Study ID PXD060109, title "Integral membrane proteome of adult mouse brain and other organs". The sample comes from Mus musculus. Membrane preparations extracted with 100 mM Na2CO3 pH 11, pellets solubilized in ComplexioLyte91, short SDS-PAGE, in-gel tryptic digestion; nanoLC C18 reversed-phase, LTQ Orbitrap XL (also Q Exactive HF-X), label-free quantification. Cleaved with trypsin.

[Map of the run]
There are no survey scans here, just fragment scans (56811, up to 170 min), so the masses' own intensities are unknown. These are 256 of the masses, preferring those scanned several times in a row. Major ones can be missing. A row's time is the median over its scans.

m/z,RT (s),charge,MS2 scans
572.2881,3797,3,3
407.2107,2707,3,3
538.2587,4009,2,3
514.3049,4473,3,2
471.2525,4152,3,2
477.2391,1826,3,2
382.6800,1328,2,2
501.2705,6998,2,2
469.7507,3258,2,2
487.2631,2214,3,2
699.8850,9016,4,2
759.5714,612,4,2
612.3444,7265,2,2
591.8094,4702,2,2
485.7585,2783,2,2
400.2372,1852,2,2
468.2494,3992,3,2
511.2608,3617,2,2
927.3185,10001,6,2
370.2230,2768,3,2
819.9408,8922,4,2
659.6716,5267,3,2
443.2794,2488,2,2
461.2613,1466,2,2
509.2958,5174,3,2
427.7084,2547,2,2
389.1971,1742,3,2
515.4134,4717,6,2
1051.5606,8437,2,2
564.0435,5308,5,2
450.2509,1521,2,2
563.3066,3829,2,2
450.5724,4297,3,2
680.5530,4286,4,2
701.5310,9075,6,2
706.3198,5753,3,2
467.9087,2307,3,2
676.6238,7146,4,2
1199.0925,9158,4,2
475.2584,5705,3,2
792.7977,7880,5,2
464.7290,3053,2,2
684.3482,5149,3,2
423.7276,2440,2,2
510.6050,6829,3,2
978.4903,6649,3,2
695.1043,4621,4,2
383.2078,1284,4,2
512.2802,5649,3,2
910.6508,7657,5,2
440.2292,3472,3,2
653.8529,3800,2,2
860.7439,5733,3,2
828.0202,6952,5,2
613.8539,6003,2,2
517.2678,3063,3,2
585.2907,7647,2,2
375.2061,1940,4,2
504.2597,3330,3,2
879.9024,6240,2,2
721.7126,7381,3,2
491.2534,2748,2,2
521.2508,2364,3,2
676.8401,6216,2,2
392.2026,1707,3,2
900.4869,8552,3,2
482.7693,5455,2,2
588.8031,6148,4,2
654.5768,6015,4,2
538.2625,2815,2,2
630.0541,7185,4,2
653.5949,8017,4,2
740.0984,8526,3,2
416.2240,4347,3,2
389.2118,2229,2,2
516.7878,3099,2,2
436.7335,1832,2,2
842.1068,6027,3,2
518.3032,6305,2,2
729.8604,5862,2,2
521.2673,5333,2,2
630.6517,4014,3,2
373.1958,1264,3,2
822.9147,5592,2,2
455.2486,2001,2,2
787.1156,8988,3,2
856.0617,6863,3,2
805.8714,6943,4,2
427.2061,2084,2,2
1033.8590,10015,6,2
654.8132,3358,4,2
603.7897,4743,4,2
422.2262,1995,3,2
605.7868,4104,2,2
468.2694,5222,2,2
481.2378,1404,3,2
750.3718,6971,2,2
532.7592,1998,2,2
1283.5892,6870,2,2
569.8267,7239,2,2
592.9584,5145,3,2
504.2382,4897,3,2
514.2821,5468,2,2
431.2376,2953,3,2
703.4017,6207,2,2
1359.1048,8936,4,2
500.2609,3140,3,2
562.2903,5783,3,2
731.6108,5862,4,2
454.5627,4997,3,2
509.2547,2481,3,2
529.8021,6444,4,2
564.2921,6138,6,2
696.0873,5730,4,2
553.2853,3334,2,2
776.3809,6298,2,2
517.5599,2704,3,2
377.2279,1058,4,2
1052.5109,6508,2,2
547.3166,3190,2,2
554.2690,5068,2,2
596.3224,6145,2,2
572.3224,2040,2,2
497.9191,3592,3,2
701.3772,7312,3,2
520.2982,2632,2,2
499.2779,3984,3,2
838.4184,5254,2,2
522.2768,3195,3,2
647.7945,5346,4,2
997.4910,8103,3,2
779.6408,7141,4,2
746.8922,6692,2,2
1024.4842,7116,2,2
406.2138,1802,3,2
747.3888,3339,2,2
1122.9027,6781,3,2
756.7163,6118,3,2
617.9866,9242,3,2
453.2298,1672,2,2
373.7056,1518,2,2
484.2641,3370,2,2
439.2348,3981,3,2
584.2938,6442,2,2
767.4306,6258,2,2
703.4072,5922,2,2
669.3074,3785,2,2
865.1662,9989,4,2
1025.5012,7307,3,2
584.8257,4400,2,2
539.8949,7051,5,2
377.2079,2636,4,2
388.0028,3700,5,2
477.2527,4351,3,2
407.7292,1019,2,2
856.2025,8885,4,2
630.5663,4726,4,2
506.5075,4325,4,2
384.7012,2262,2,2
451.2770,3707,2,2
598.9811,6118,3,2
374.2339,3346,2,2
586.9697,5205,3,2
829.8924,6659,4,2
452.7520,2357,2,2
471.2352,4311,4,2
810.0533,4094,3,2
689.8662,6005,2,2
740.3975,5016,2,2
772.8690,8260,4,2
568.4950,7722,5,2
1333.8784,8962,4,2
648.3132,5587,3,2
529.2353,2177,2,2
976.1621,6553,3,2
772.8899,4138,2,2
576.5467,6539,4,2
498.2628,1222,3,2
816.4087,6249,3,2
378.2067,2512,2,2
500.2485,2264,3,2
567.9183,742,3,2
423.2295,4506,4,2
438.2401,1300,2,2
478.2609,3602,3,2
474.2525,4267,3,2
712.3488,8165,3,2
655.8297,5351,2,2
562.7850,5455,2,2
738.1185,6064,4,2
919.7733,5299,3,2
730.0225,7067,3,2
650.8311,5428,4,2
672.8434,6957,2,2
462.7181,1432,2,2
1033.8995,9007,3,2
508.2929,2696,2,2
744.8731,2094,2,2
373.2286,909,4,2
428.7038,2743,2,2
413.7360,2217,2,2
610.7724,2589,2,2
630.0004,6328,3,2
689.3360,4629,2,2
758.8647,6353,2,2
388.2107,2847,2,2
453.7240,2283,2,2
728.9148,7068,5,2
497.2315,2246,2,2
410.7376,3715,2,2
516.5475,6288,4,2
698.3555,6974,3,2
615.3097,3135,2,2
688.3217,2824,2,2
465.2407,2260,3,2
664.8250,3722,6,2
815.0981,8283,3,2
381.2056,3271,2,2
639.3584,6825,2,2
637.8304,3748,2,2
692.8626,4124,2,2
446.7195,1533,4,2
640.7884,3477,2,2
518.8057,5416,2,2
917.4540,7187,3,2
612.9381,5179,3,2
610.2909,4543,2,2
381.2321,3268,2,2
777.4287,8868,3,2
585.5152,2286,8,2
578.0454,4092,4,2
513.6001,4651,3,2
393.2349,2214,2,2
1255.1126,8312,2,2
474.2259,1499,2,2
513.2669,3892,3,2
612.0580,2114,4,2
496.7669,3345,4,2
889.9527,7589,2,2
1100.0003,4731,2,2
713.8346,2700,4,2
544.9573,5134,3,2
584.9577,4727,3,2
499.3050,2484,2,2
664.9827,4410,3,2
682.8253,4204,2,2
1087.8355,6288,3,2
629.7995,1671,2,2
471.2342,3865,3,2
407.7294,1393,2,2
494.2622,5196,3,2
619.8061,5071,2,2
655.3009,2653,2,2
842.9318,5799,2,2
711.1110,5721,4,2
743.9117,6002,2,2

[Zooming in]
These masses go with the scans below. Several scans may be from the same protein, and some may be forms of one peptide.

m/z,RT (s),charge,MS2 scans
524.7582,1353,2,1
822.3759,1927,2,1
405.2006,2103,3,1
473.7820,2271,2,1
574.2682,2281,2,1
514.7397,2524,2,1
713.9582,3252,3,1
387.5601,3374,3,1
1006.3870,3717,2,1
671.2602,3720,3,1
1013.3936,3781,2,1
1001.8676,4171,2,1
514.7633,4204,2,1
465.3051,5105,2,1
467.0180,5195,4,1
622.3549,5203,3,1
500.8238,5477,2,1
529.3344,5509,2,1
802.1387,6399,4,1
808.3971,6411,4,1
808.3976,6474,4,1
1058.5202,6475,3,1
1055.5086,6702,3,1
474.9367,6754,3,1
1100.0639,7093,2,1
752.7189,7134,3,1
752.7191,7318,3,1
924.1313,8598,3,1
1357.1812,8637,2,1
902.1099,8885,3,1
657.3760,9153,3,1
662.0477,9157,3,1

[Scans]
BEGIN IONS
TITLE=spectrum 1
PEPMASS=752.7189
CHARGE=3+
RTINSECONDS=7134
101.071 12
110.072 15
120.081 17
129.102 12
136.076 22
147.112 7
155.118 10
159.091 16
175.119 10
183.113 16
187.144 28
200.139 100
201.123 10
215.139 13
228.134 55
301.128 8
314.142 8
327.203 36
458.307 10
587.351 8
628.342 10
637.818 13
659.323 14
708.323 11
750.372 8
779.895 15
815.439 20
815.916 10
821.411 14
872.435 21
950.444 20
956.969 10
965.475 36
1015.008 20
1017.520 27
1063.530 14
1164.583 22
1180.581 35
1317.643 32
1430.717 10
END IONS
Fragment assignments: y1 +R 175.119, y4 +E(cam)II 587.351, y8 1017.520, y9 +Y 1180.581, y10 +H 1317.643, y10++ 659.323, y11 +L 1430.717, y13++ +GA 779.895, y15++ +NA 872.435, y16++ +W 965.475, y17++ +V 1015.008, b2 +NL 228.134, b3 +V 327.203, y16-NH3++ 956.969, a2 200.139, internal WN 301.128, imm(H) 110.072, imm(Y) 136.076, imm(W) 159.091
Best hit: NLVWNAGALHYSDEVE(cam)IIR (prob. 35%)
Source protein: Collagen alpha-1(VI) chain (Col6a1, Q04857), if the peptide is right

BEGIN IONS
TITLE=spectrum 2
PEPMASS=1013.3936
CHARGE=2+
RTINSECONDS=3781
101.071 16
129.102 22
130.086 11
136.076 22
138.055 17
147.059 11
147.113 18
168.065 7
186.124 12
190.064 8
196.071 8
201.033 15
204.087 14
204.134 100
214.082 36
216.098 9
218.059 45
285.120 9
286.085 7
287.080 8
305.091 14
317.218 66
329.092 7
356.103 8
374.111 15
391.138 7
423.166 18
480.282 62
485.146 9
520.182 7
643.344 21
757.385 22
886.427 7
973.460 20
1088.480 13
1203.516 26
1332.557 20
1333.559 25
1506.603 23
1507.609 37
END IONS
Fragment assignments: y1 +K 147.113, y2 +G 204.134, y3 +L 317.218, y4 +Y 480.282, y5 +Y 643.344, y6 +N 757.385, y7 +E 886.427, y8 +S 973.460, y9 +D 1088.480, y10 +D 1203.516, y11 +E 1332.557, y12 +C(pam) 1506.603, b2 +GC(cam) 218.059, b3 +S 305.091, b5 +SQ 520.182, y1-H2O 129.102, y1-NH3 130.086, y2-H2O 186.124, b3-H2O 287.080, b4-H2O 374.111, a2 190.064, internal SQ 216.098, imm(Q) 101.071, imm(Y) 136.076, y11 isotope 1333.559, y12 isotope 1507.609
Best hit: GC(cam)SSQC(pam)EDDSENYYLGK (prob. 90%)
Source protein: Prostate stem cell antigen (Psca, P57096)

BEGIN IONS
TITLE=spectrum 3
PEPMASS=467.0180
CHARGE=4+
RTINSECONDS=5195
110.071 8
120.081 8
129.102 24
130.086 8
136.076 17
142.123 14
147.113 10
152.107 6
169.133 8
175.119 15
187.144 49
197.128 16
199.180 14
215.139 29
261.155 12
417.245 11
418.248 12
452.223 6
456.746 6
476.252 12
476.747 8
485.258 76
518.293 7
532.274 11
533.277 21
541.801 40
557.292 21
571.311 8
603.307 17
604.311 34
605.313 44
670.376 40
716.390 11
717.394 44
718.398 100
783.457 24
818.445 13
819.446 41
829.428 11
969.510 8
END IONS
Fragment assignments: y1 +K 147.113, y2 +N 261.155, y4 +KE 518.293, y8++ 456.746, y9 +G 969.510, y9++ 485.258, y10++ +I 541.801, b5 557.292, b6 +L 670.376, b7 +L 783.457, y1-H2O 129.102, y1-NH3 130.086, y9-H2O++ 476.252, y9-NH3++ 476.747, imm(H) 110.071
Best hit: KGLEELLIGGSHLKENK (prob. 99%)
Source protein: Collagen alpha-1(VI) chain (Col6a1, Q04857)

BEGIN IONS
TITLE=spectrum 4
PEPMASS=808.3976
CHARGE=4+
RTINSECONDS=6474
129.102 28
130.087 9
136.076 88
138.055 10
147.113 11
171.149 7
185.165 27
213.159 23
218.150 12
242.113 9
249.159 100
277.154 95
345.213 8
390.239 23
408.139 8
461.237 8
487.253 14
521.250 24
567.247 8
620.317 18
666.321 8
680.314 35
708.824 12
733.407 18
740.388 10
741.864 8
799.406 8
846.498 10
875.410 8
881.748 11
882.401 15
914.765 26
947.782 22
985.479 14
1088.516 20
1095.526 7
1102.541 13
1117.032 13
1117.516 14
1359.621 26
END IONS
Fragment assignments: y1 +K 147.113, y2 +A 218.150, y4 +NE 461.237, y8 875.410, y11 +GGL 1102.541, y13 +PC(cam) 1359.621, y13++ 680.314, y20++ 1088.516, y25+++ 914.765, y26+++ +V 947.782, y27+++ +I 985.479, b2 +YL 277.154, b3 +I 390.239, y1-H2O 129.102, y1-NH3 130.087, a2 249.159, internal IV-CO 185.165, internal IV 213.159, imm(Y) 136.076
Best hit: YLIVVTDGH(cam)PLEGYKEPC(cam)GGLEDAVNEAK (prob. 20%); else YLIVVTD(cam)GHPLEGYKEPC(cam)GGLEDAVNEAK (prob. 10%)
Source protein: Collagen alpha-1(VI) chain (Col6a1, Q04857), if the peptide is right

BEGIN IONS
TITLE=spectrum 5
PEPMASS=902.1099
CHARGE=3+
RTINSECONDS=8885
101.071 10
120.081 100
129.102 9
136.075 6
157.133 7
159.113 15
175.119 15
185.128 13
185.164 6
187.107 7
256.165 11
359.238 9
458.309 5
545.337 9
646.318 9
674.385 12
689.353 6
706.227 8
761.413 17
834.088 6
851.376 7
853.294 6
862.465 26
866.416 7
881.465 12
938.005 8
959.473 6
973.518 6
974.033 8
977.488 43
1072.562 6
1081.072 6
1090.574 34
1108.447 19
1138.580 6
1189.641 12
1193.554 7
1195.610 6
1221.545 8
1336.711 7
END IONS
Fragment assignments: y1 +R 175.119, y3 +AL 359.238, y4 +V 458.309, y5 +S 545.337, y6 +E 674.385, y7 +S 761.413, y8 +T 862.465, y9 +D 977.488, y10 +L 1090.574, y11 +V 1189.641, y12 +F 1336.711, b2 +AI 185.128, b3 +A 256.165, b6 +FQD 646.318, b11 1221.545, y9-H2O 959.473, y10-H2O 1072.562, a2 157.133, a11 1193.554, internal SV-CO 159.113, internal SV 187.107, imm(Q) 101.071, imm(F) 120.081
Best hit: AIAFQDC(triox)PVDLFFVLDTSESVALR (prob. 85%)
Source protein: Collagen alpha-1(VI) chain (Col6a1, Q04857)

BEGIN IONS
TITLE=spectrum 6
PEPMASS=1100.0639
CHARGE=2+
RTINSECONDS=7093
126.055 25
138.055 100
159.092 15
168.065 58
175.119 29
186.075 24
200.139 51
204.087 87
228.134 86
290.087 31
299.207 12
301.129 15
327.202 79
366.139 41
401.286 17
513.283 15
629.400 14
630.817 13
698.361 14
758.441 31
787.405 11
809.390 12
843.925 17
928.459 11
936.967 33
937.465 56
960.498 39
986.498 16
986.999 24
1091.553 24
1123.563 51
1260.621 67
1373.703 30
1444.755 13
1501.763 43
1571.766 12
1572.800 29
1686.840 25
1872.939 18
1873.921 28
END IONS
Fragment assignments: y1 +R 175.119, y3 +II 401.286, y5 +VE 629.400, y6 +E 758.441, y8 +SD 960.498, y9 +Y 1123.563, y10 +H 1260.621, y10++ 630.817, y11 +L 1373.703, y13 +GA 1501.763, y14 +A 1572.800, y15 +N 1686.840, y15++ 843.925, y16++ +W 936.967, y17++ +V 986.498, b2 +NL 228.134, b3 +V 327.202, b4 +W 513.283, b6 +NA 698.361, y16-NH3++ 928.459, b8-NH3 809.390, a2 200.139, a3 299.207, prec-NH3++ 1091.553, internal WN 301.129, imm(W) 159.092, y16++ isotope 937.465, y17++ isotope 986.999
Best hit: NLVWNAGALHYSDEVEIIR (prob. 99%)
Source protein: Collagen alpha-1(VI) chain (Col6a1, Q04857)

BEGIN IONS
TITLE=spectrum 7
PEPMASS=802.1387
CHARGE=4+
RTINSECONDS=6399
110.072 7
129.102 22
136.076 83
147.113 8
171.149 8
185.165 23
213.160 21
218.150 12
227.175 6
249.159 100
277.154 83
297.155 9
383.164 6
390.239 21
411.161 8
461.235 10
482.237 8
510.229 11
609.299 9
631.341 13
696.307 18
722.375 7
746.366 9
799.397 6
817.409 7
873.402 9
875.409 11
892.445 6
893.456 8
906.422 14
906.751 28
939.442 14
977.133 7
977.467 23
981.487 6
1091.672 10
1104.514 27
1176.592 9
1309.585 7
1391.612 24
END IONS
Fragment assignments: no ion series assigned
Best hit: unknown

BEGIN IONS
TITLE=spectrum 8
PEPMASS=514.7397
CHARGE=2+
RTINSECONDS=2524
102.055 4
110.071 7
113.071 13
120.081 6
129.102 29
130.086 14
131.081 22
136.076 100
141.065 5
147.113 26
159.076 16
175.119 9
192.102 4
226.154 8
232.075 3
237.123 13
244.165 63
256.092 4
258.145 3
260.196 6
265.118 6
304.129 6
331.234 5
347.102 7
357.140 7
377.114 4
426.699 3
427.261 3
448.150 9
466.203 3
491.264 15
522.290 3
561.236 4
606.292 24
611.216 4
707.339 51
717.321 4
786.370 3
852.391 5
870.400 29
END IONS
Fragment assignments: y1 +K 147.113, y2 +I 260.196, y3 +A 331.234, y4 +C(cam) 491.264, y5 +D 606.292, y6 +T 707.339, y7 +Y 870.400, b2 +GT 159.076, y1-H2O 129.102, y1-NH3 130.086, y7-H2O 852.391, y7-H2O++ 426.699, b2-H2O 141.065, b3-H2O 304.129, a2 131.081, internal C(cam)A 232.075, internal TY-CO 237.123, internal TY 265.118, internal DC(cam)A 347.102, internal TDC(cam) 377.114, internal TDC(cam)A 448.150, imm(Y) 136.076
Best hit: GTYTDC(cam)AIK (prob. 99%)
Source protein: Collagen alpha-1(VI) chain (Col6a1, Q04857)

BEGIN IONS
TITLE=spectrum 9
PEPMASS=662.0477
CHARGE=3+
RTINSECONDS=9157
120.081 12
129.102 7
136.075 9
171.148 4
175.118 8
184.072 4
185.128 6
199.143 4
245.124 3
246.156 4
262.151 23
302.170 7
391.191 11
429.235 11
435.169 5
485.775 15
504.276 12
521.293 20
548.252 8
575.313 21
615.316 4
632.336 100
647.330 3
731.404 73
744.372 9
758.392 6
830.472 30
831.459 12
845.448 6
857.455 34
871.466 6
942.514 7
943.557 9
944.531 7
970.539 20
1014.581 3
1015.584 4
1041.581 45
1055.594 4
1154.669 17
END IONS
Fragment assignments: y1 +R 175.118, y2 +S 262.151, y3 +E 391.191, y4 +L 504.276, y5 +A 575.313, y6 +G 632.336, y7 +V 731.404, y8 +V 830.472, y9 +L 943.557, y10 +A 1014.581, b6 744.372, b7 +L 857.455, b8 +I 970.539, b9 +A 1041.581, b10 +L 1154.669, y2-NH3 245.124, y6-NH3 615.316, internal VV-CO 171.148, internal IA 185.128, internal VV 199.143, internal PC(pam)Y 435.169, internal IPC(pam)Y 548.252, internal PIPC(pam)YL 758.392, imm(Y) 136.075, y10 isotope 1015.584
Best hit: VPIPC(pam)YLIALVVGALESR (prob. 65%)
Source protein: Leukotriene A-4 hydrolase (Lta4h, P24527), if the peptide is right

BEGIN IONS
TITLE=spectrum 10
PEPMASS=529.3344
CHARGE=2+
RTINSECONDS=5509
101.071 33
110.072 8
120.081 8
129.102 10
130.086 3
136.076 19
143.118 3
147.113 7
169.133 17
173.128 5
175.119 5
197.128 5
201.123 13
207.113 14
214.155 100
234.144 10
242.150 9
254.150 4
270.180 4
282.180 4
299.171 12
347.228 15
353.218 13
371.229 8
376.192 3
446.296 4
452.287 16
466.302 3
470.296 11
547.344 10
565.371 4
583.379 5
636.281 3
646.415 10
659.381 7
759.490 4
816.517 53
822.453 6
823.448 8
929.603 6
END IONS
Fragment assignments: y1 +K 147.113, y2 +S 234.144, y3 +I 347.228, y4 +V 446.296, y5 +T 547.344, y6 +V 646.415, y7 +L 759.490, y8 +G 816.517, y9 +I 929.603, b2 +(cam)-AI 242.150, b3 +G 299.171, y1-H2O 129.102, y1-NH3 130.086, a1 101.071, a2 214.155, internal VT-CO 173.128, internal VT 201.123, internal GLV 270.180, internal GLVT 371.229
Best hit: (cam)-AIGLVTVISK (prob. 85%)
Source protein: Prostate stem cell antigen (Psca, P57096)

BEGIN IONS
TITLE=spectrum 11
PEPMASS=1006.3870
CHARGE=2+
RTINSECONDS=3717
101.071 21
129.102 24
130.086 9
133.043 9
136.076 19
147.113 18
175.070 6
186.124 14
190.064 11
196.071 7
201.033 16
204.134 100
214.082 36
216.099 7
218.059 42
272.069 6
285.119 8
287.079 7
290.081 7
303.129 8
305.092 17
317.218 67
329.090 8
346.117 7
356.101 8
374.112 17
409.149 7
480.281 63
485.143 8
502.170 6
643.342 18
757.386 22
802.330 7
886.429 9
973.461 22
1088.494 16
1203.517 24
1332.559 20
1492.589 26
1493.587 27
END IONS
Compared with scan 2, this peptide measures about 14.01 Da lighter. Recurring here: scan 2's y4, y5, y6, y7, y8, y9, y10 and y11. Shifted by that mass: scan 2's y12 to 1492.589.
Fragment assignments: y1 +K 147.113, y2 +G 204.134, y3 +L 317.218, y4 +Y 480.281, y5 +Y 643.342, y6 +N 757.386, y7 +E 886.429, y8 +S 973.461, y9 +D 1088.494, y10 +D 1203.517, y11 +E 1332.559, y12 +C(cam) 1492.589, b2 +GC(cam) 218.059, b3 +S 305.092, y1-H2O 129.102, y1-NH3 130.086, y2-H2O 186.124, b3-H2O 287.079, b4-H2O 374.112, b5-H2O 502.170, a2 190.064, internal SS 175.070, internal SQ 216.099, internal C(cam)E-H2O 272.069, internal SSQ-H2O 285.119, internal C(cam)E 290.081, internal SSQ 303.129, imm(Q) 101.071, imm(C(cam)) 133.043, imm(Y) 136.076, y12 isotope 1493.587
Best hit: GC(cam)SSQC(cam)EDDSENYYLGK (prob. 99%)
Source protein: Prostate stem cell antigen (Psca, P57096)

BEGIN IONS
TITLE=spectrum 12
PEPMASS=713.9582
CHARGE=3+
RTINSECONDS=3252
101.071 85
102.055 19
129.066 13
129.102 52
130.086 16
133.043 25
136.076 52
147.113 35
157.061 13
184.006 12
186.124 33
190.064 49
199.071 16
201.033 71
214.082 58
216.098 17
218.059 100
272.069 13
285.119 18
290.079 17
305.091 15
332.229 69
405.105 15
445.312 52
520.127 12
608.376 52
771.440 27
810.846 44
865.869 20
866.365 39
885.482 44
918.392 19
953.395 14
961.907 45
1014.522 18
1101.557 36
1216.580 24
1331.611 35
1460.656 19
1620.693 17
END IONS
Compared with scan 11, the neutral mass is about 128.09 Da heavier. Shared peaks include scan 11's b2, b3 and y1. Moved by the same mass: scan 11's y2 to 332.229 (y3 here), y3 to 445.312 (y4 here), y4 to 608.376 (y5 here), y5 to 771.440 (y6 here), y6 to 885.482 (y7 here).
Fragment assignments: y1 +K 147.113, y3 +GK 332.229, y4 +L 445.312, y5 +Y 608.376, y6 +Y 771.440, y7 +N 885.482, y8 +E 1014.522, y9 +S 1101.557, y10 +D 1216.580, y11 +D 1331.611, y12 +E 1460.656, y13 +C(cam) 1620.693, y13++ 810.846, y15++ +SQ 918.392, y16++ +S 961.907, b2 +GC(cam) 218.059, b3 +S 305.091, y1-H2O 129.102, y1-NH3 130.086, y14-H2O++ 865.869, y14-NH3++ 866.365, y16-NH3++ 953.395, a2 190.064, internal GK 186.124, internal SQ 216.098, internal C(cam)E-H2O 272.069, internal C(cam)E 290.079, internal C(cam)ED 405.105, imm(Q) 101.071, imm(E) 102.055, imm(C(cam)) 133.043, imm(Y) 136.076
Best hit: GC(cam)SSQC(cam)EDDSENYYLGKK (prob. 99%)
Source protein: Prostate stem cell antigen (Psca, P57096)

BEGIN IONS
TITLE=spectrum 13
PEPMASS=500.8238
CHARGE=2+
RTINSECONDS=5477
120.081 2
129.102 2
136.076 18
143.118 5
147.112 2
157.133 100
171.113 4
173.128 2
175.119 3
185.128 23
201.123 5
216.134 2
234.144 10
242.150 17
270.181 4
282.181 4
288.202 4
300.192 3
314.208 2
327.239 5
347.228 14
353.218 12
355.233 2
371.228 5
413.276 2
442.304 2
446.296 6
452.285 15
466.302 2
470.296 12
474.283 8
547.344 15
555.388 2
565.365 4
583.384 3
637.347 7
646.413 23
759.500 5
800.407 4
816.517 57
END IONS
Against scan 10, the neutral mass is about 57.02 Da lighter. The peaks in common include scan 10's y1, y2, y3, y4, y5, y6, y7 and y8. Shifted by that mass: that scan's b2 to 185.128, b3 to 242.150.
Fragment assignments: y1 +K 147.112, y2 +S 234.144, y3 +I 347.228, y4 +V 446.296, y5 +T 547.344, y6 +V 646.413, y7 +L 759.500, y8 +G 816.517, b2 +AI 185.128, b3 +G 242.150, b4 +L 355.233, y1-H2O 129.102, y2-H2O 216.134, a2 157.133, a4 327.239, internal IG-CO 143.118, internal IG 171.113, internal VT-CO 173.128, internal VT 201.123, internal GLV 270.181, internal VTV-H2O 282.181, internal VTV 300.192, internal LVT 314.208, internal GLVT 371.228, internal LVTV 413.276
Best hit: AIGLVTVISK (prob. 99%)
Source protein: Prostate stem cell antigen (Psca, P57096)

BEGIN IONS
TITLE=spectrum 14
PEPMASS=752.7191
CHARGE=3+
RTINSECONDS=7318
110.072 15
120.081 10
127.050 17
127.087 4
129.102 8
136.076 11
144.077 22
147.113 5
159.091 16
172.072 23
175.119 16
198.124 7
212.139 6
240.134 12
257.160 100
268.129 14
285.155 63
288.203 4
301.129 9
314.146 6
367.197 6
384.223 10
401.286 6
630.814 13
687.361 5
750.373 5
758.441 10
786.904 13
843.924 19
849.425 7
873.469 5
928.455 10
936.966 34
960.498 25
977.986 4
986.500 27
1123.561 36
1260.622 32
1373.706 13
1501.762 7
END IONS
Compared with scan 6, this peptide measures about 57.02 Da heavier. Shared peaks include scan 6's y9, y10, y10++, y11, y13, y15++, y16++ and y17++. Shifted by that mass: scan 6's b2 to 285.155, b3 to 384.223.
Fragment assignments: y1 +R 175.119, y2 +I 288.203, y3 +I 401.286, y6 +EVE 758.441, y7 +D 873.469, y8 +S 960.498, y9 +Y 1123.561, y10 +H 1260.622, y10++ 630.814, y11 +L 1373.706, y11++ 687.361, y13 +GA 1501.762, y14++ +A 786.904, y15++ +N 843.924, y16++ +W 936.966, y17++ +V 986.500, b1 +(cam)-N 172.072, b2 +L 285.155, b3 +V 384.223, y16-NH3++ 928.455, y17-NH3++ 977.986, b2-NH3 268.129, b3-NH3 367.197, a1 144.077, a2 257.160, internal WN 301.129, internal NAGA 314.146, imm(H) 110.072, imm(Y) 136.076, imm(W) 159.091
Best hit: (cam)-NLVWNAGALHYSDEVEIIR (prob. 80%)
Source protein: Collagen alpha-1(VI) chain (Col6a1, Q04857), if the peptide is right

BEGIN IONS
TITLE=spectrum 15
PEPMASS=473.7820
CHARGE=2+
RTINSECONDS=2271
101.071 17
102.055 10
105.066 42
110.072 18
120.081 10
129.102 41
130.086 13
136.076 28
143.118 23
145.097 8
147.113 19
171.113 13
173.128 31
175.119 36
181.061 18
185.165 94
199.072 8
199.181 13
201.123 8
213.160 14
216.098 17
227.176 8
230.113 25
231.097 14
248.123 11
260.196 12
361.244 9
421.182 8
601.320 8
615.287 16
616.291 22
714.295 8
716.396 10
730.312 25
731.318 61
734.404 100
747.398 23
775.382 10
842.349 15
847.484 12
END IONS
Fragment assignments: y1 +K 147.113, y2 +I 260.196, y3 +T 361.244, y7 734.404, y8 +I 847.484, b2 +VI 213.160, y1-H2O 129.102, y1-NH3 130.086, y7-H2O 716.396, a2 185.165, imm(Q) 101.071
Best hit: VIGSTQTIK (prob. 99%)
Source protein: Carboxylic ester hydrolase (Ces2g, E9PV38)

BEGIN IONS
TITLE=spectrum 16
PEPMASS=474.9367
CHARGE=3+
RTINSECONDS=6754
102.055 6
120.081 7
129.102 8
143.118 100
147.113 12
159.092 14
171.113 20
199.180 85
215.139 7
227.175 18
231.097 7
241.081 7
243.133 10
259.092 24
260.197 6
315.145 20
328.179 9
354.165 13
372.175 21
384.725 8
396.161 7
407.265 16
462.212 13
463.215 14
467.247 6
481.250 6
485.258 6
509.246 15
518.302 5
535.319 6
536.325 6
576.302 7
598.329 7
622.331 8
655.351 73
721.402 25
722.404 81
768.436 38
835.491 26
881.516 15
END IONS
Fragment assignments: y1 +K 147.113, y2 +L 260.197, y5 +GSH(cam) 598.329, y6 +G 655.351, y6++ 328.179, y7++ +I 384.725, y8 +L 881.516, b2 +GL 171.113, y1-H2O 129.102, a2 143.118, internal LEE-H2O 354.165, internal LEE 372.175, internal GGSH(cam) 396.161, internal LEEL 485.258, imm(E) 102.055
Best hit: GLEELLIGGSH(cam)LK (prob. 70%)
Source protein: Collagen alpha-1(VI) chain (Col6a1, Q04857), if the peptide is right

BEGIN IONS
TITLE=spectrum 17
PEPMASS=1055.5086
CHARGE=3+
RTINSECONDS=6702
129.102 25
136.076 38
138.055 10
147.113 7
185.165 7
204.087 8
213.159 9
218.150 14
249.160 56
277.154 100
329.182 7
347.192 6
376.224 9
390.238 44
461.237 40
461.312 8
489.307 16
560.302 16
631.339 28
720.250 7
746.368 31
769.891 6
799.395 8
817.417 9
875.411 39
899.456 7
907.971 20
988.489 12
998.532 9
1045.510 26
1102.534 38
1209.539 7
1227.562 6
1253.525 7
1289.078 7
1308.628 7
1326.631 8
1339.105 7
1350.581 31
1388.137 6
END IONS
Fragment assignments: y1 +K 147.113, y2 +A 218.150, y3 +E 347.192, y4 +N 461.237, y5 +V 560.302, y6 +A 631.339, y7 +D 746.368, y8 +E 875.411, y9 +L 988.489, y10 +G 1045.510, y11 +G 1102.534, y12 +C(triox) 1253.525, y13 +P 1350.581, y24++ 1289.078, y26++ +VV 1388.137, b2 +YL 277.154, b3 +I 390.238, b4 +V 489.307, b9 998.532, b16++ 907.971, y1-H2O 129.102, y3-H2O 329.182, b16-NH3++ 899.456, a2 249.160, a4 461.312, internal IV-CO 185.165, internal IV 213.159, imm(Y) 136.076
Best hit: YLIVVTDGHPLEGYKEPC(triox)GGLEDAVNEAK (prob. 90%)
Source protein: Collagen alpha-1(VI) chain (Col6a1, Q04857)

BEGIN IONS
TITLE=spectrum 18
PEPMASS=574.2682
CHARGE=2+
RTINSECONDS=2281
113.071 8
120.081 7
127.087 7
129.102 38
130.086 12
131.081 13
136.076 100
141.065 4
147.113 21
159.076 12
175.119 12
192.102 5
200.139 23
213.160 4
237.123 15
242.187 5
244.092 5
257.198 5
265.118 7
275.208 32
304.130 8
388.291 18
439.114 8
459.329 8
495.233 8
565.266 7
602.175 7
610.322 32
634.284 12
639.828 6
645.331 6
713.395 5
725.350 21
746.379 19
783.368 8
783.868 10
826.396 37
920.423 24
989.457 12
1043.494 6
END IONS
Compared with scan 8, this peptide measures about 119.06 Da heavier. Shared peaks include scan 8's b2 and y1. Shifted by that mass: that scan's y4 to 610.322 (y5 here), y5 to 725.350 (y6 here), y6 to 826.396 (y7 here), y7 to 989.457 (y8 here).
Fragment assignments: y1 +K 147.113, y2 +K 275.208, y3 +I 388.291, y4 +A 459.329, y5 +C(triox) 610.322, y6 +D 725.350, y7 +T 826.396, y8 +Y 989.457, y8++ 495.233, b2 +GT 159.076, y1-H2O 129.102, y1-NH3 130.086, y2-H2O 257.198, b2-H2O 141.065, b3-H2O 304.130, a2 131.081, prec-H2O++ 565.266, internal TY-CO 237.123, internal IK 242.187, internal TY 265.118, internal TDC(triox)A 439.114, imm(Y) 136.076
Best hit: GTYTDC(triox)AIKK (prob. 90%)
Source protein: Collagen alpha-1(VI) chain (Col6a1, Q04857)

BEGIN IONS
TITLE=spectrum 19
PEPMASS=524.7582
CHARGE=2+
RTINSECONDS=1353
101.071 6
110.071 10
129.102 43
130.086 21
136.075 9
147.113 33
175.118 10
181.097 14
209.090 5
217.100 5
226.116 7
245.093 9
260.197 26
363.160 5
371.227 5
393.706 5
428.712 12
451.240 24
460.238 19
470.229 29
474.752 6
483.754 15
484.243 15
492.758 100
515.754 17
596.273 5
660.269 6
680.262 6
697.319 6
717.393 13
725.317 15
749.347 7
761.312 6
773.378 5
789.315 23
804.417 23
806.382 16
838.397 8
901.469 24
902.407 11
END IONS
Fragment assignments: y1 +K 147.113, y2 +L 260.197, y6 717.393, y7 +S 804.417, y8 +P 901.469, y8++ 451.240, b2 +M(ox)P 245.093, b6 660.269, b7 +E 789.315, b8 +L 902.407, y1-H2O 129.102, y1-NH3 130.086, y3-H2O 371.227, y7-H2O++ 393.706, b2-CH4SO 181.097, b6-CH4SO 596.273, b7-CH4SO 725.317, b8-CH4SO 838.397, a2 217.100, prec-CH4SO++ 492.758, prec-H2O++ 515.754
Best hit: M(ox)PSGRDELK (prob. 99%)
Source protein: Collagen alpha-1(VI) chain (Col6a1, Q04857)

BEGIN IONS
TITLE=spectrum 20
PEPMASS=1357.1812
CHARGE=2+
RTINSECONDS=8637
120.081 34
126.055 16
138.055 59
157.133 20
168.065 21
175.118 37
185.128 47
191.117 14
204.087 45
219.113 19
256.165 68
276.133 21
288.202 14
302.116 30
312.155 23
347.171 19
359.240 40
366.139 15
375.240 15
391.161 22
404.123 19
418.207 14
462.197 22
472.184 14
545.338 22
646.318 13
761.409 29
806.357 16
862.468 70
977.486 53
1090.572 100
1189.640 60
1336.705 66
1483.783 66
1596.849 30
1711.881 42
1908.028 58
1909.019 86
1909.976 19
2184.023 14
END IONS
Against scan 5, the neutral mass is about 9.04 Da heavier. Shared peaks include that scan's y3, y5, y7, y8, y9, y10, y11 and y12.
Fragment assignments: y1 +R 175.118, y2 +L 288.202, y3 +A 359.240, y5 +SV 545.338, y7 +SE 761.409, y8 +T 862.468, y9 +D 977.486, y10 +L 1090.572, y11 +V 1189.640, y12 +F 1336.705, y13 +F 1483.783, y14 +L 1596.849, y15 +D 1711.881, y17 +PV 1908.028, b2 +AI 185.128, b3 +A 256.165, b6 +FQD 646.318, b7 +C(cam) 806.357, a2 157.133, internal AF-CO 191.117, internal AF 219.113, internal FQ 276.133, internal PVD 312.155, internal AFQ 347.171, internal FQD 391.161, internal QDC(cam) 404.123, internal AFQD 462.197, internal DC(cam)PV 472.184, imm(F) 120.081, y17 isotope 1909.019
Best hit: AIAFQDC(cam)PVDLFFVLDTSESVALR (prob. 99%)
Source protein: Collagen alpha-1(VI) chain (Col6a1, Q04857)

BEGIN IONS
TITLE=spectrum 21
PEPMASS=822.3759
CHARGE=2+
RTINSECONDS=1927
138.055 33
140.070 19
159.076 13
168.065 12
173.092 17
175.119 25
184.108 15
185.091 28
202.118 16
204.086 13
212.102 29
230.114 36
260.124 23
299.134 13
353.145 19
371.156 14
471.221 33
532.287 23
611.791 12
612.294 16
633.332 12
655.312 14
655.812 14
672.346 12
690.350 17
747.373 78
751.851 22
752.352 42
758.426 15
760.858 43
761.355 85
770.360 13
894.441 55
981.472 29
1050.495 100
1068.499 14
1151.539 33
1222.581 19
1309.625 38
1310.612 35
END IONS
Fragment assignments: no ion series assigned
Best hit: unknown

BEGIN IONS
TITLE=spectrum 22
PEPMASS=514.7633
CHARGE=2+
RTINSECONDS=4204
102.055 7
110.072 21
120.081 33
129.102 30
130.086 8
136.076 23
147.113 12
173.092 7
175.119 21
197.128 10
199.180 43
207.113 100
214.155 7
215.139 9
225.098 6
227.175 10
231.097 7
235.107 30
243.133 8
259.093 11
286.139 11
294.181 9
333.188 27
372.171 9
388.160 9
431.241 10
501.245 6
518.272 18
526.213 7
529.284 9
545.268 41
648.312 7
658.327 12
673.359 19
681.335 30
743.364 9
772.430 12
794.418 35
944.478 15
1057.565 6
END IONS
Fragment assignments: y1 +K 147.113, y2 +F 294.181, y3 +H 431.241, y4 +S 518.272, y5 +Y 681.335, y6 +L 794.418, b2 +SF 235.107, y1-H2O 129.102, y1-NH3 130.086, y4-NH3 501.245, a2 207.113, internal SH 225.098, internal YSH 388.160, imm(H) 110.072, imm(F) 120.081, imm(Y) 136.076
Best hit: SFLYSHFK (prob. 99%)
Source protein: Leukotriene A-4 hydrolase (Lta4h, P24527)

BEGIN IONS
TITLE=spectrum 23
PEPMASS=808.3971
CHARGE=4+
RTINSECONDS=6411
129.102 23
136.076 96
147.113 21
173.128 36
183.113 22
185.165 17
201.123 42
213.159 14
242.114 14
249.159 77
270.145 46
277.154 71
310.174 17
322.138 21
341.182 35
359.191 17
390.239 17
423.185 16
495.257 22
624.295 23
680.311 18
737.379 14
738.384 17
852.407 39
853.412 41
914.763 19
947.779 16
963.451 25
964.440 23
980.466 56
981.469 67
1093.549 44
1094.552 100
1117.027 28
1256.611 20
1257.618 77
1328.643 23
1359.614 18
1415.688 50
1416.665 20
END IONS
Fragment assignments: y1 +K 147.113, y13 1359.614, y13++ 680.311, y20++ 1117.027, y25+++ 914.763, y26+++ +V 947.779, b2 +YL 277.154, b3 +I 390.239, b19++ 1093.549, y1-H2O 129.102, y2-NH3 201.123, a2 249.159, imm(Y) 136.076
Best hit: YLIVVTDGHPLEGYK(cam)EPC(cam)GGLEDAVNEAK (prob. 10%); else YLIVVTDGHPLE(cam)GYKEPC(cam)GGLEDAVNEAK (prob. 10%); else YLIVVTDGHPLEGYKE(cam)PC(cam)GGLEDAVNEAK (prob. 10%)
Source protein: Collagen alpha-1(VI) chain (Col6a1, Q04857), if the peptide is right

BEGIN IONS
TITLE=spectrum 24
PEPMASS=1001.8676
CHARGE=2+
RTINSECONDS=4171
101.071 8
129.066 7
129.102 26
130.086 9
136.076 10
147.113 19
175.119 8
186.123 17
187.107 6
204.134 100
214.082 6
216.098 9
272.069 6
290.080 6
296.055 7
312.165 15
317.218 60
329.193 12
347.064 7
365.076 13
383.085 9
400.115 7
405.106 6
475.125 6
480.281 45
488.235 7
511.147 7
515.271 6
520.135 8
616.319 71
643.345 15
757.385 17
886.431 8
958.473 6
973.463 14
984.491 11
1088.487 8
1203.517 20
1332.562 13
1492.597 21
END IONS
Against scan 11, this peptide measures about 9.04 Da lighter. Shared peaks include that scan's y5, y6, y7, y8, y9, y10, y11 and y12. Moved by the same mass: scan 11's b3 to 296.055.
Fragment assignments: y1 +K 147.113, y2 +G 204.134, y3 +L 317.218, y4 +Y 480.281, y5 +Y 643.345, y6 +N 757.385, y7 +E 886.431, y8 +S 973.463, y9 +D 1088.487, y10 +D 1203.517, y11 +E 1332.562, y12 +C(cam) 1492.597, b3 +GC(triox)S 296.055, b4 +S 383.085, b5 +Q 511.147, y1-H2O 129.102, y1-NH3 130.086, y2-H2O 186.123, y2-NH3 187.107, b4-H2O 365.076, internal SQ 216.098, internal C(cam)E-H2O 272.069, internal C(cam)E 290.080, internal C(cam)ED 405.106, internal C(cam)EDD 520.135, imm(Q) 101.071, imm(Y) 136.076
Best hit: GC(triox)SSQC(cam)EDDSENYYLGK (prob. 85%)
Source protein: Prostate stem cell antigen (Psca, P57096)

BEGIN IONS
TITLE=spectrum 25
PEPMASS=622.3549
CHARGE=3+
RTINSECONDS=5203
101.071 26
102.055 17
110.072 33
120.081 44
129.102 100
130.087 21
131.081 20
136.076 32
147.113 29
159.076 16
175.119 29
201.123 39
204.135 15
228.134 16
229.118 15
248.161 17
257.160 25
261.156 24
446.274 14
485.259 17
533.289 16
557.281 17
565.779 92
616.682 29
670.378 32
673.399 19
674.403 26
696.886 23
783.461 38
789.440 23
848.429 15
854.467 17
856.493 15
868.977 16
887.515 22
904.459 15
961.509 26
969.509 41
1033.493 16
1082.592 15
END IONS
Same neutral mass as scan 3, at another charge and at about the same time. The peaks in common include scan 3's b6, b7, y1, y2, y9 and y9++.
Fragment assignments: y1 +K 147.113, y2 +N 261.156, y2++ 131.081, y9 969.509, y9++ 485.259, y10 +I 1082.592, y16++ 868.977, b6 670.378, b7 +L 783.461, y1-H2O 129.102, y1-NH3 130.087, y10-NH3++ 533.289, prec-NH3+++ 616.682, internal IGG 228.134, imm(E) 102.055, imm(H) 110.072
Best hit: KGLEELLIGGSHLKENK (prob. 90%)
Source protein: Collagen alpha-1(VI) chain (Col6a1, Q04857)

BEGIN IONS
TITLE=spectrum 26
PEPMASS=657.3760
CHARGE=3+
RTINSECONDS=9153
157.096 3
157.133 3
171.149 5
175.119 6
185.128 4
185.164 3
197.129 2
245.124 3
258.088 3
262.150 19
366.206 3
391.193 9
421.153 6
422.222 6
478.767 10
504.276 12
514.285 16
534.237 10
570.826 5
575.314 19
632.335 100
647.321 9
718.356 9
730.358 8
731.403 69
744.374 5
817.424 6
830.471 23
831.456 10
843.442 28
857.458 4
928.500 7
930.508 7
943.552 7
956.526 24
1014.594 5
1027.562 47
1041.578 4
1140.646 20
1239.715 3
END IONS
Fragment assignments: y1 +R 175.119, y2 +S 262.150, y3 +E 391.193, y4 +L 504.276, y5 +A 575.314, y6 +G 632.335, y7 +V 731.403, y7++ 366.206, y8 +V 830.471, y9 +L 943.552, y10 +A 1014.594, b2 +VP 197.129, b6 730.358, b7 +L 843.442, b8 +I 956.526, b9 +A 1027.562, b10 +L 1140.646, b11 +V 1239.715, y2-NH3 245.124, internal VG 157.096, internal IA-CO 157.133, internal IA 185.128, internal PC(cam) 258.088, internal PC(cam)Y 421.153, internal IPC(cam)Y 534.237, internal PC(cam)YLI 647.321, internal PC(cam)YLIA 718.356, internal PIPC(cam)YL 744.374
Best hit: VPIPC(cam)YLIALVVGALESR (prob. 98%)
Source protein: Leukotriene A-4 hydrolase (Lta4h, P24527)

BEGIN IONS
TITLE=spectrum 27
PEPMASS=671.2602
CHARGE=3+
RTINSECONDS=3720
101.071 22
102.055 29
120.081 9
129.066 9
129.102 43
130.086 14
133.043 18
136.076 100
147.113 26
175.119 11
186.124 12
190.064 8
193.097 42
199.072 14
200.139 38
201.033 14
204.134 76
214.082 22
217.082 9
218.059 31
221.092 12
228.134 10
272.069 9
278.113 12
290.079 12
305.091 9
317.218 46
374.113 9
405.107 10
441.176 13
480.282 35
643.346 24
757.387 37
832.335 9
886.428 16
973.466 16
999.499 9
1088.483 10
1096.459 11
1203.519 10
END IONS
Same neutral mass as scan 11, in a different charge state and at about the same time. Shared peaks include scan 11's y3, y4, y5, y6, y7, y8, y9 and y10.
Fragment assignments: y1 +K 147.113, y2 +G 204.134, y3 +L 317.218, y4 +Y 480.282, y5 +Y 643.346, y6 +N 757.387, y7 +E 886.428, y8 +S 973.466, y9 +D 1088.483, y10 +D 1203.519, b2 +GC(cam) 218.059, b3 +S 305.091, y1-H2O 129.102, y1-NH3 130.086, y2-H2O 186.124, b4-H2O 374.113, a2 190.064, internal SE-H2O 199.072, internal SE 217.082, internal C(cam)E-H2O 272.069, internal NY 278.113, internal C(cam)E 290.079, internal C(cam)ED 405.107, internal NYY 441.176, imm(Q) 101.071, imm(E) 102.055, imm(C(cam)) 133.043, imm(Y) 136.076
Best hit: GC(cam)SSQC(cam)EDDSENYYLGK (prob. 99%)
Source protein: Prostate stem cell antigen (Psca, P57096)

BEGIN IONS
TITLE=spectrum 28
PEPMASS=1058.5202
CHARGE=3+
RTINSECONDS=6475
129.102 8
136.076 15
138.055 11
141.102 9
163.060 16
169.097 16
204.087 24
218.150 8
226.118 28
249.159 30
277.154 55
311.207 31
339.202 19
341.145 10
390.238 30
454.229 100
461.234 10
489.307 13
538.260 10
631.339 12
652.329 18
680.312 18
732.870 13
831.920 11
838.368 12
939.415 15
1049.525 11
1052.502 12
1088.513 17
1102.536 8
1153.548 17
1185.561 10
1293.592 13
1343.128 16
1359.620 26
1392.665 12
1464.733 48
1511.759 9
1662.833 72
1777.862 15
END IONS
Relative to scan 17, the neutral mass is about 9.03 Da heavier. Shared peaks include that scan's b2, b3, b4, y2, y4, y6 and y11. Moved by the same mass, divided by the ion's charge: scan 17's y13 to 1359.620, y24++ to 1293.592, y26++ to 1392.665.
Fragment assignments: y2 +AK 218.150, y4 +NE 461.234, y6 +AV 631.339, y11 1102.536, y13 +PC(cam) 1359.620, y13++ 680.312, y20++ 1088.513, y22++ +GH 1185.561, y24++ +TD 1293.592, y25++ +V 1343.128, y26++ +V 1392.665, b2 +YL 277.154, b3 +I 390.238, b4 +V 489.307, y1-H2O 129.102, a2 249.159, imm(Y) 136.076
Best hit: YLIVVTDGHPLEGYKEPC(cam)GGLEDAVNEAK (prob. 90%)
Source protein: Collagen alpha-1(VI) chain (Col6a1, Q04857)

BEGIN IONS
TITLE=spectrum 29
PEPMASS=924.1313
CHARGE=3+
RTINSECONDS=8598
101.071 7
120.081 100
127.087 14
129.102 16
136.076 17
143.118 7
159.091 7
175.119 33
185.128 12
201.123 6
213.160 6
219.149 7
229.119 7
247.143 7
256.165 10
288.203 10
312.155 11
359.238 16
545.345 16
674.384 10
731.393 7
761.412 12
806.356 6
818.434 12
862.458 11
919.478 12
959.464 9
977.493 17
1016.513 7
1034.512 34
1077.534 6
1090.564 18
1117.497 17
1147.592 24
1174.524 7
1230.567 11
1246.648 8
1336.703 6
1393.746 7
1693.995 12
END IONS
Fragment assignments: y1 +R 175.119, y2 +L 288.203, y3 +A 359.238, y5 +SV 545.345, y6 +E 674.384, y7 +S 761.412, y8 +T 862.458, y9 +D(cam) 1034.512, y10 +L 1147.592, y11 +V 1246.648, y12 +F 1393.746, b2 +AI 185.128, b3 +A 256.165, b7 806.356, b10 +PVD 1117.497, b11 +L 1230.567, y9-H2O 1016.513, y14-H2O++ 818.434, internal DL-CO 201.123, internal VL 213.160, internal FV-CO 219.149, internal DL 229.119, internal FV 247.143, internal PVD 312.155, imm(Q) 101.071, imm(F) 120.081
Best hit: AIAFQDC(cam)PVDLFFVLD(cam)TSESVALR (prob. 40%); else AIAFQDC(cam)PVDLFFVLDTSE(cam)SVALR (prob. 25%)
Source protein: Collagen alpha-1(VI) chain (Col6a1, Q04857), if the peptide is right

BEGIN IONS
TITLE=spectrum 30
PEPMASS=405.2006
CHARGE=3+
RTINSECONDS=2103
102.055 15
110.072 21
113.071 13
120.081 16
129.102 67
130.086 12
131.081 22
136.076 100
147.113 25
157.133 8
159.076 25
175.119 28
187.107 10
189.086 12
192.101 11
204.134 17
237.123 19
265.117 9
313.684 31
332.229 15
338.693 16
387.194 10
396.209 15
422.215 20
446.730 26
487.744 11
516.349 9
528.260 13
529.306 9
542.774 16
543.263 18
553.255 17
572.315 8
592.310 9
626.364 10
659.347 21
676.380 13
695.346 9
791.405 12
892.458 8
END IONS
Against scan 18, the neutral mass is about 66.06 Da heavier. Shared peaks include scan 18's b2 and y1. Shifted by that mass, divided by the ion's charge: scan 18's y5 to 676.380, y6 to 791.405, y7 to 892.458, y8++ to 528.260.
Fragment assignments: y1 +K 147.113, y2 +K(cam) 332.229, y4 +AI 516.349, y5 +C(cam) 676.380, y5++ 338.693, y6 +D 791.405, y6++ 396.209, y7 +T 892.458, y7++ 446.730, y8++ +Y 528.260, b2 +GT 159.076, y1-H2O 129.102, y1-NH3 130.086, y5-NH3 659.347, a2 131.081, internal TY-CO 237.123, internal TY 265.117, imm(Y) 136.076
Best hit: GTYTDC(cam)AIK(cam)K (prob. 75%)
Source protein: Collagen alpha-1(VI) chain (Col6a1, Q04857), if the peptide is right

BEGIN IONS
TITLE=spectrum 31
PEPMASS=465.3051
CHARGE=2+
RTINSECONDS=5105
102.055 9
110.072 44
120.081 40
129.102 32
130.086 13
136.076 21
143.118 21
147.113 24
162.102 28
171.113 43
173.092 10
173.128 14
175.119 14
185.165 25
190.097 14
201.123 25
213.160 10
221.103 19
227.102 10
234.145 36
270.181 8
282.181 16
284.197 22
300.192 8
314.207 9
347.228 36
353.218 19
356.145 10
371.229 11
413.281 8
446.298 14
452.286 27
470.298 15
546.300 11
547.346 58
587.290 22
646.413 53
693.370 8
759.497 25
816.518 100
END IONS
Against scan 13, the neutral mass is about 71.04 Da lighter. Shared peaks include scan 13's y1, y2, y3, y4, y5, y6, y7 and y8. Moved by the same mass: scan 13's b3 to 171.113 (b2 here), b4 to 284.197 (b3 here).
Fragment assignments: y1 +K 147.113, y2 +S 234.145, y3 +I 347.228, y4 +V 446.298, y5 +T 547.346, y6 +V 646.413, y7 +L 759.497, y8 +G 816.518, b2 +IG 171.113, b3 +L 284.197, y1-H2O 129.102, y1-NH3 130.086, a2 143.118, internal VT-CO 173.128, internal LV-CO 185.165, internal VT 201.123, internal LV 213.160, internal GLV 270.181, internal VTV-H2O 282.181, internal VTV 300.192, internal LVT 314.207, internal GLVT 371.229
Best hit: IGLVTVISK (prob. 99%)
Source protein: Prostate stem cell antigen (Psca, P57096)

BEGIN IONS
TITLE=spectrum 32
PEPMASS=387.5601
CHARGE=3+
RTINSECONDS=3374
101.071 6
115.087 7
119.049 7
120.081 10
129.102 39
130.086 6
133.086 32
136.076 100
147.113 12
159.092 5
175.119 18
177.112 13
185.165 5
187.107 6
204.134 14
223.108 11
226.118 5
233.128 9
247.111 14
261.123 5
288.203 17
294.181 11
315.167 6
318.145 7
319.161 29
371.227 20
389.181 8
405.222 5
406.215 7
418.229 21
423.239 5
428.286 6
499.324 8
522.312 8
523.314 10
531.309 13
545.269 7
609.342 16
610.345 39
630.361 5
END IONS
Fragment assignments: y1 +K 147.113, y2 +D(cam) 319.161, y3 +V 418.229, y4 +L 531.309, b6 630.361, y1-H2O 129.102, y1-NH3 130.086, internal PYG 318.145, internal PYGA 389.181, imm(Y) 136.076
Best hit: LKPYGALVD(cam)K (prob. 35%)
Source protein: Collagen alpha-1(VI) chain (Col6a1, Q04857), if the peptide is right

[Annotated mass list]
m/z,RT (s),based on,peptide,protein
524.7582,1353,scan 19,M(ox)PSGRDELK,Col6a1
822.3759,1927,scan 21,unknown,-
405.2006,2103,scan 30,GTYTDC(cam)AIK(cam)K (uncertain),"Col6a1, if the peptide is right"
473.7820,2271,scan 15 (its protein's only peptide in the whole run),VIGSTQTIK,Ces2g (rests on one peptide)
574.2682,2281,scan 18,GTYTDC(triox)AIKK,Col6a1
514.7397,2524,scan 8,GTYTDC(cam)AIK,Col6a1
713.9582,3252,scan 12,GC(cam)SSQC(cam)EDDSENYYLGKK,Psca
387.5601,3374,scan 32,LKPYGALVD(cam)K (only a guess),"Col6a1, if the peptide is right"
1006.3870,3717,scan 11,GC(cam)SSQC(cam)EDDSENYYLGK,Psca
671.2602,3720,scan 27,GC(cam)SSQC(cam)EDDSENYYLGK,Psca
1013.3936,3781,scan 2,GC(cam)SSQC(pam)EDDSENYYLGK,Psca
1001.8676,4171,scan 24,GC(triox)SSQC(cam)EDDSENYYLGK,Psca
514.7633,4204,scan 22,SFLYSHFK,Lta4h
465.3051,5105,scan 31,IGLVTVISK,Psca
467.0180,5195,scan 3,KGLEELLIGGSHLKENK,Col6a1
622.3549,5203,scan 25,KGLEELLIGGSHLKENK,Col6a1
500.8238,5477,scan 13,AIGLVTVISK,Psca
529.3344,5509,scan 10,(cam)-AIGLVTVISK,Psca
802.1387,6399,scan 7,unknown,-
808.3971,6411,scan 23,YLIVVTDGHPLEGYK(cam)EPC(cam)GGLEDAVNEAK (only a guess),"Col6a1, if the peptide is right"
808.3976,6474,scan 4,YLIVVTDGH(cam)PLEGYKEPC(cam)GGLEDAVNEAK (only a guess),"Col6a1, if the peptide is right"
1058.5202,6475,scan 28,YLIVVTDGHPLEGYKEPC(cam)GGLEDAVNEAK,Col6a1
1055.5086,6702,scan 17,YLIVVTDGHPLEGYKEPC(triox)GGLEDAVNEAK,Col6a1
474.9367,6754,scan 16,GLEELLIGGSH(cam)LK (uncertain),"Col6a1, if the peptide is right"
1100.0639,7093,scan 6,NLVWNAGALHYSDEVEIIR,Col6a1
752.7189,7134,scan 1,NLVWNAGALHYSDEVE(cam)IIR (only a guess),"Col6a1, if the peptide is right"
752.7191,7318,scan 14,(cam)-NLVWNAGALHYSDEVEIIR (uncertain),"Col6a1, if the peptide is right"
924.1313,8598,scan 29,AIAFQDC(cam)PVDLFFVLD(cam)TSESVALR (only a guess),"Col6a1, if the peptide is right"
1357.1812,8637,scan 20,AIAFQDC(cam)PVDLFFVLDTSESVALR,Col6a1
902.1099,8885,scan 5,AIAFQDC(triox)PVDLFFVLDTSESVALR,Col6a1
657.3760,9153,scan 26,VPIPC(cam)YLIALVVGALESR,Lta4h
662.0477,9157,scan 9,VPIPC(pam)YLIALVVGALESR (uncertain),"Lta4h, if the peptide is right"

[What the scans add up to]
- Scans 2, 10, 11, 12, 13, 24, 27 and 31: 4 peptides of Prostate stem cell antigen (Psca, P57096). These scans cover residues 55-82 of its 123 residues.
- Scans 3, 5, 6, 8, 17, 18, 19, 20, 25 and 28: 7 peptides of Collagen alpha-1(VI) chain (Col6a1, Q04857). These scans cover residues 27-50, 82-100, 105-113 and 125-179 of its 1025 residues. Scans 1, 4, 14, 16, 23, 29, 30 and 32 may belong here too.
- Scans 22 and 26: 2 peptides of Leukotriene A-4 hydrolase (Lta4h, P24527). These scans cover residues 196-213 and 427-434 of its 611 residues. Scan 9 may belong here too.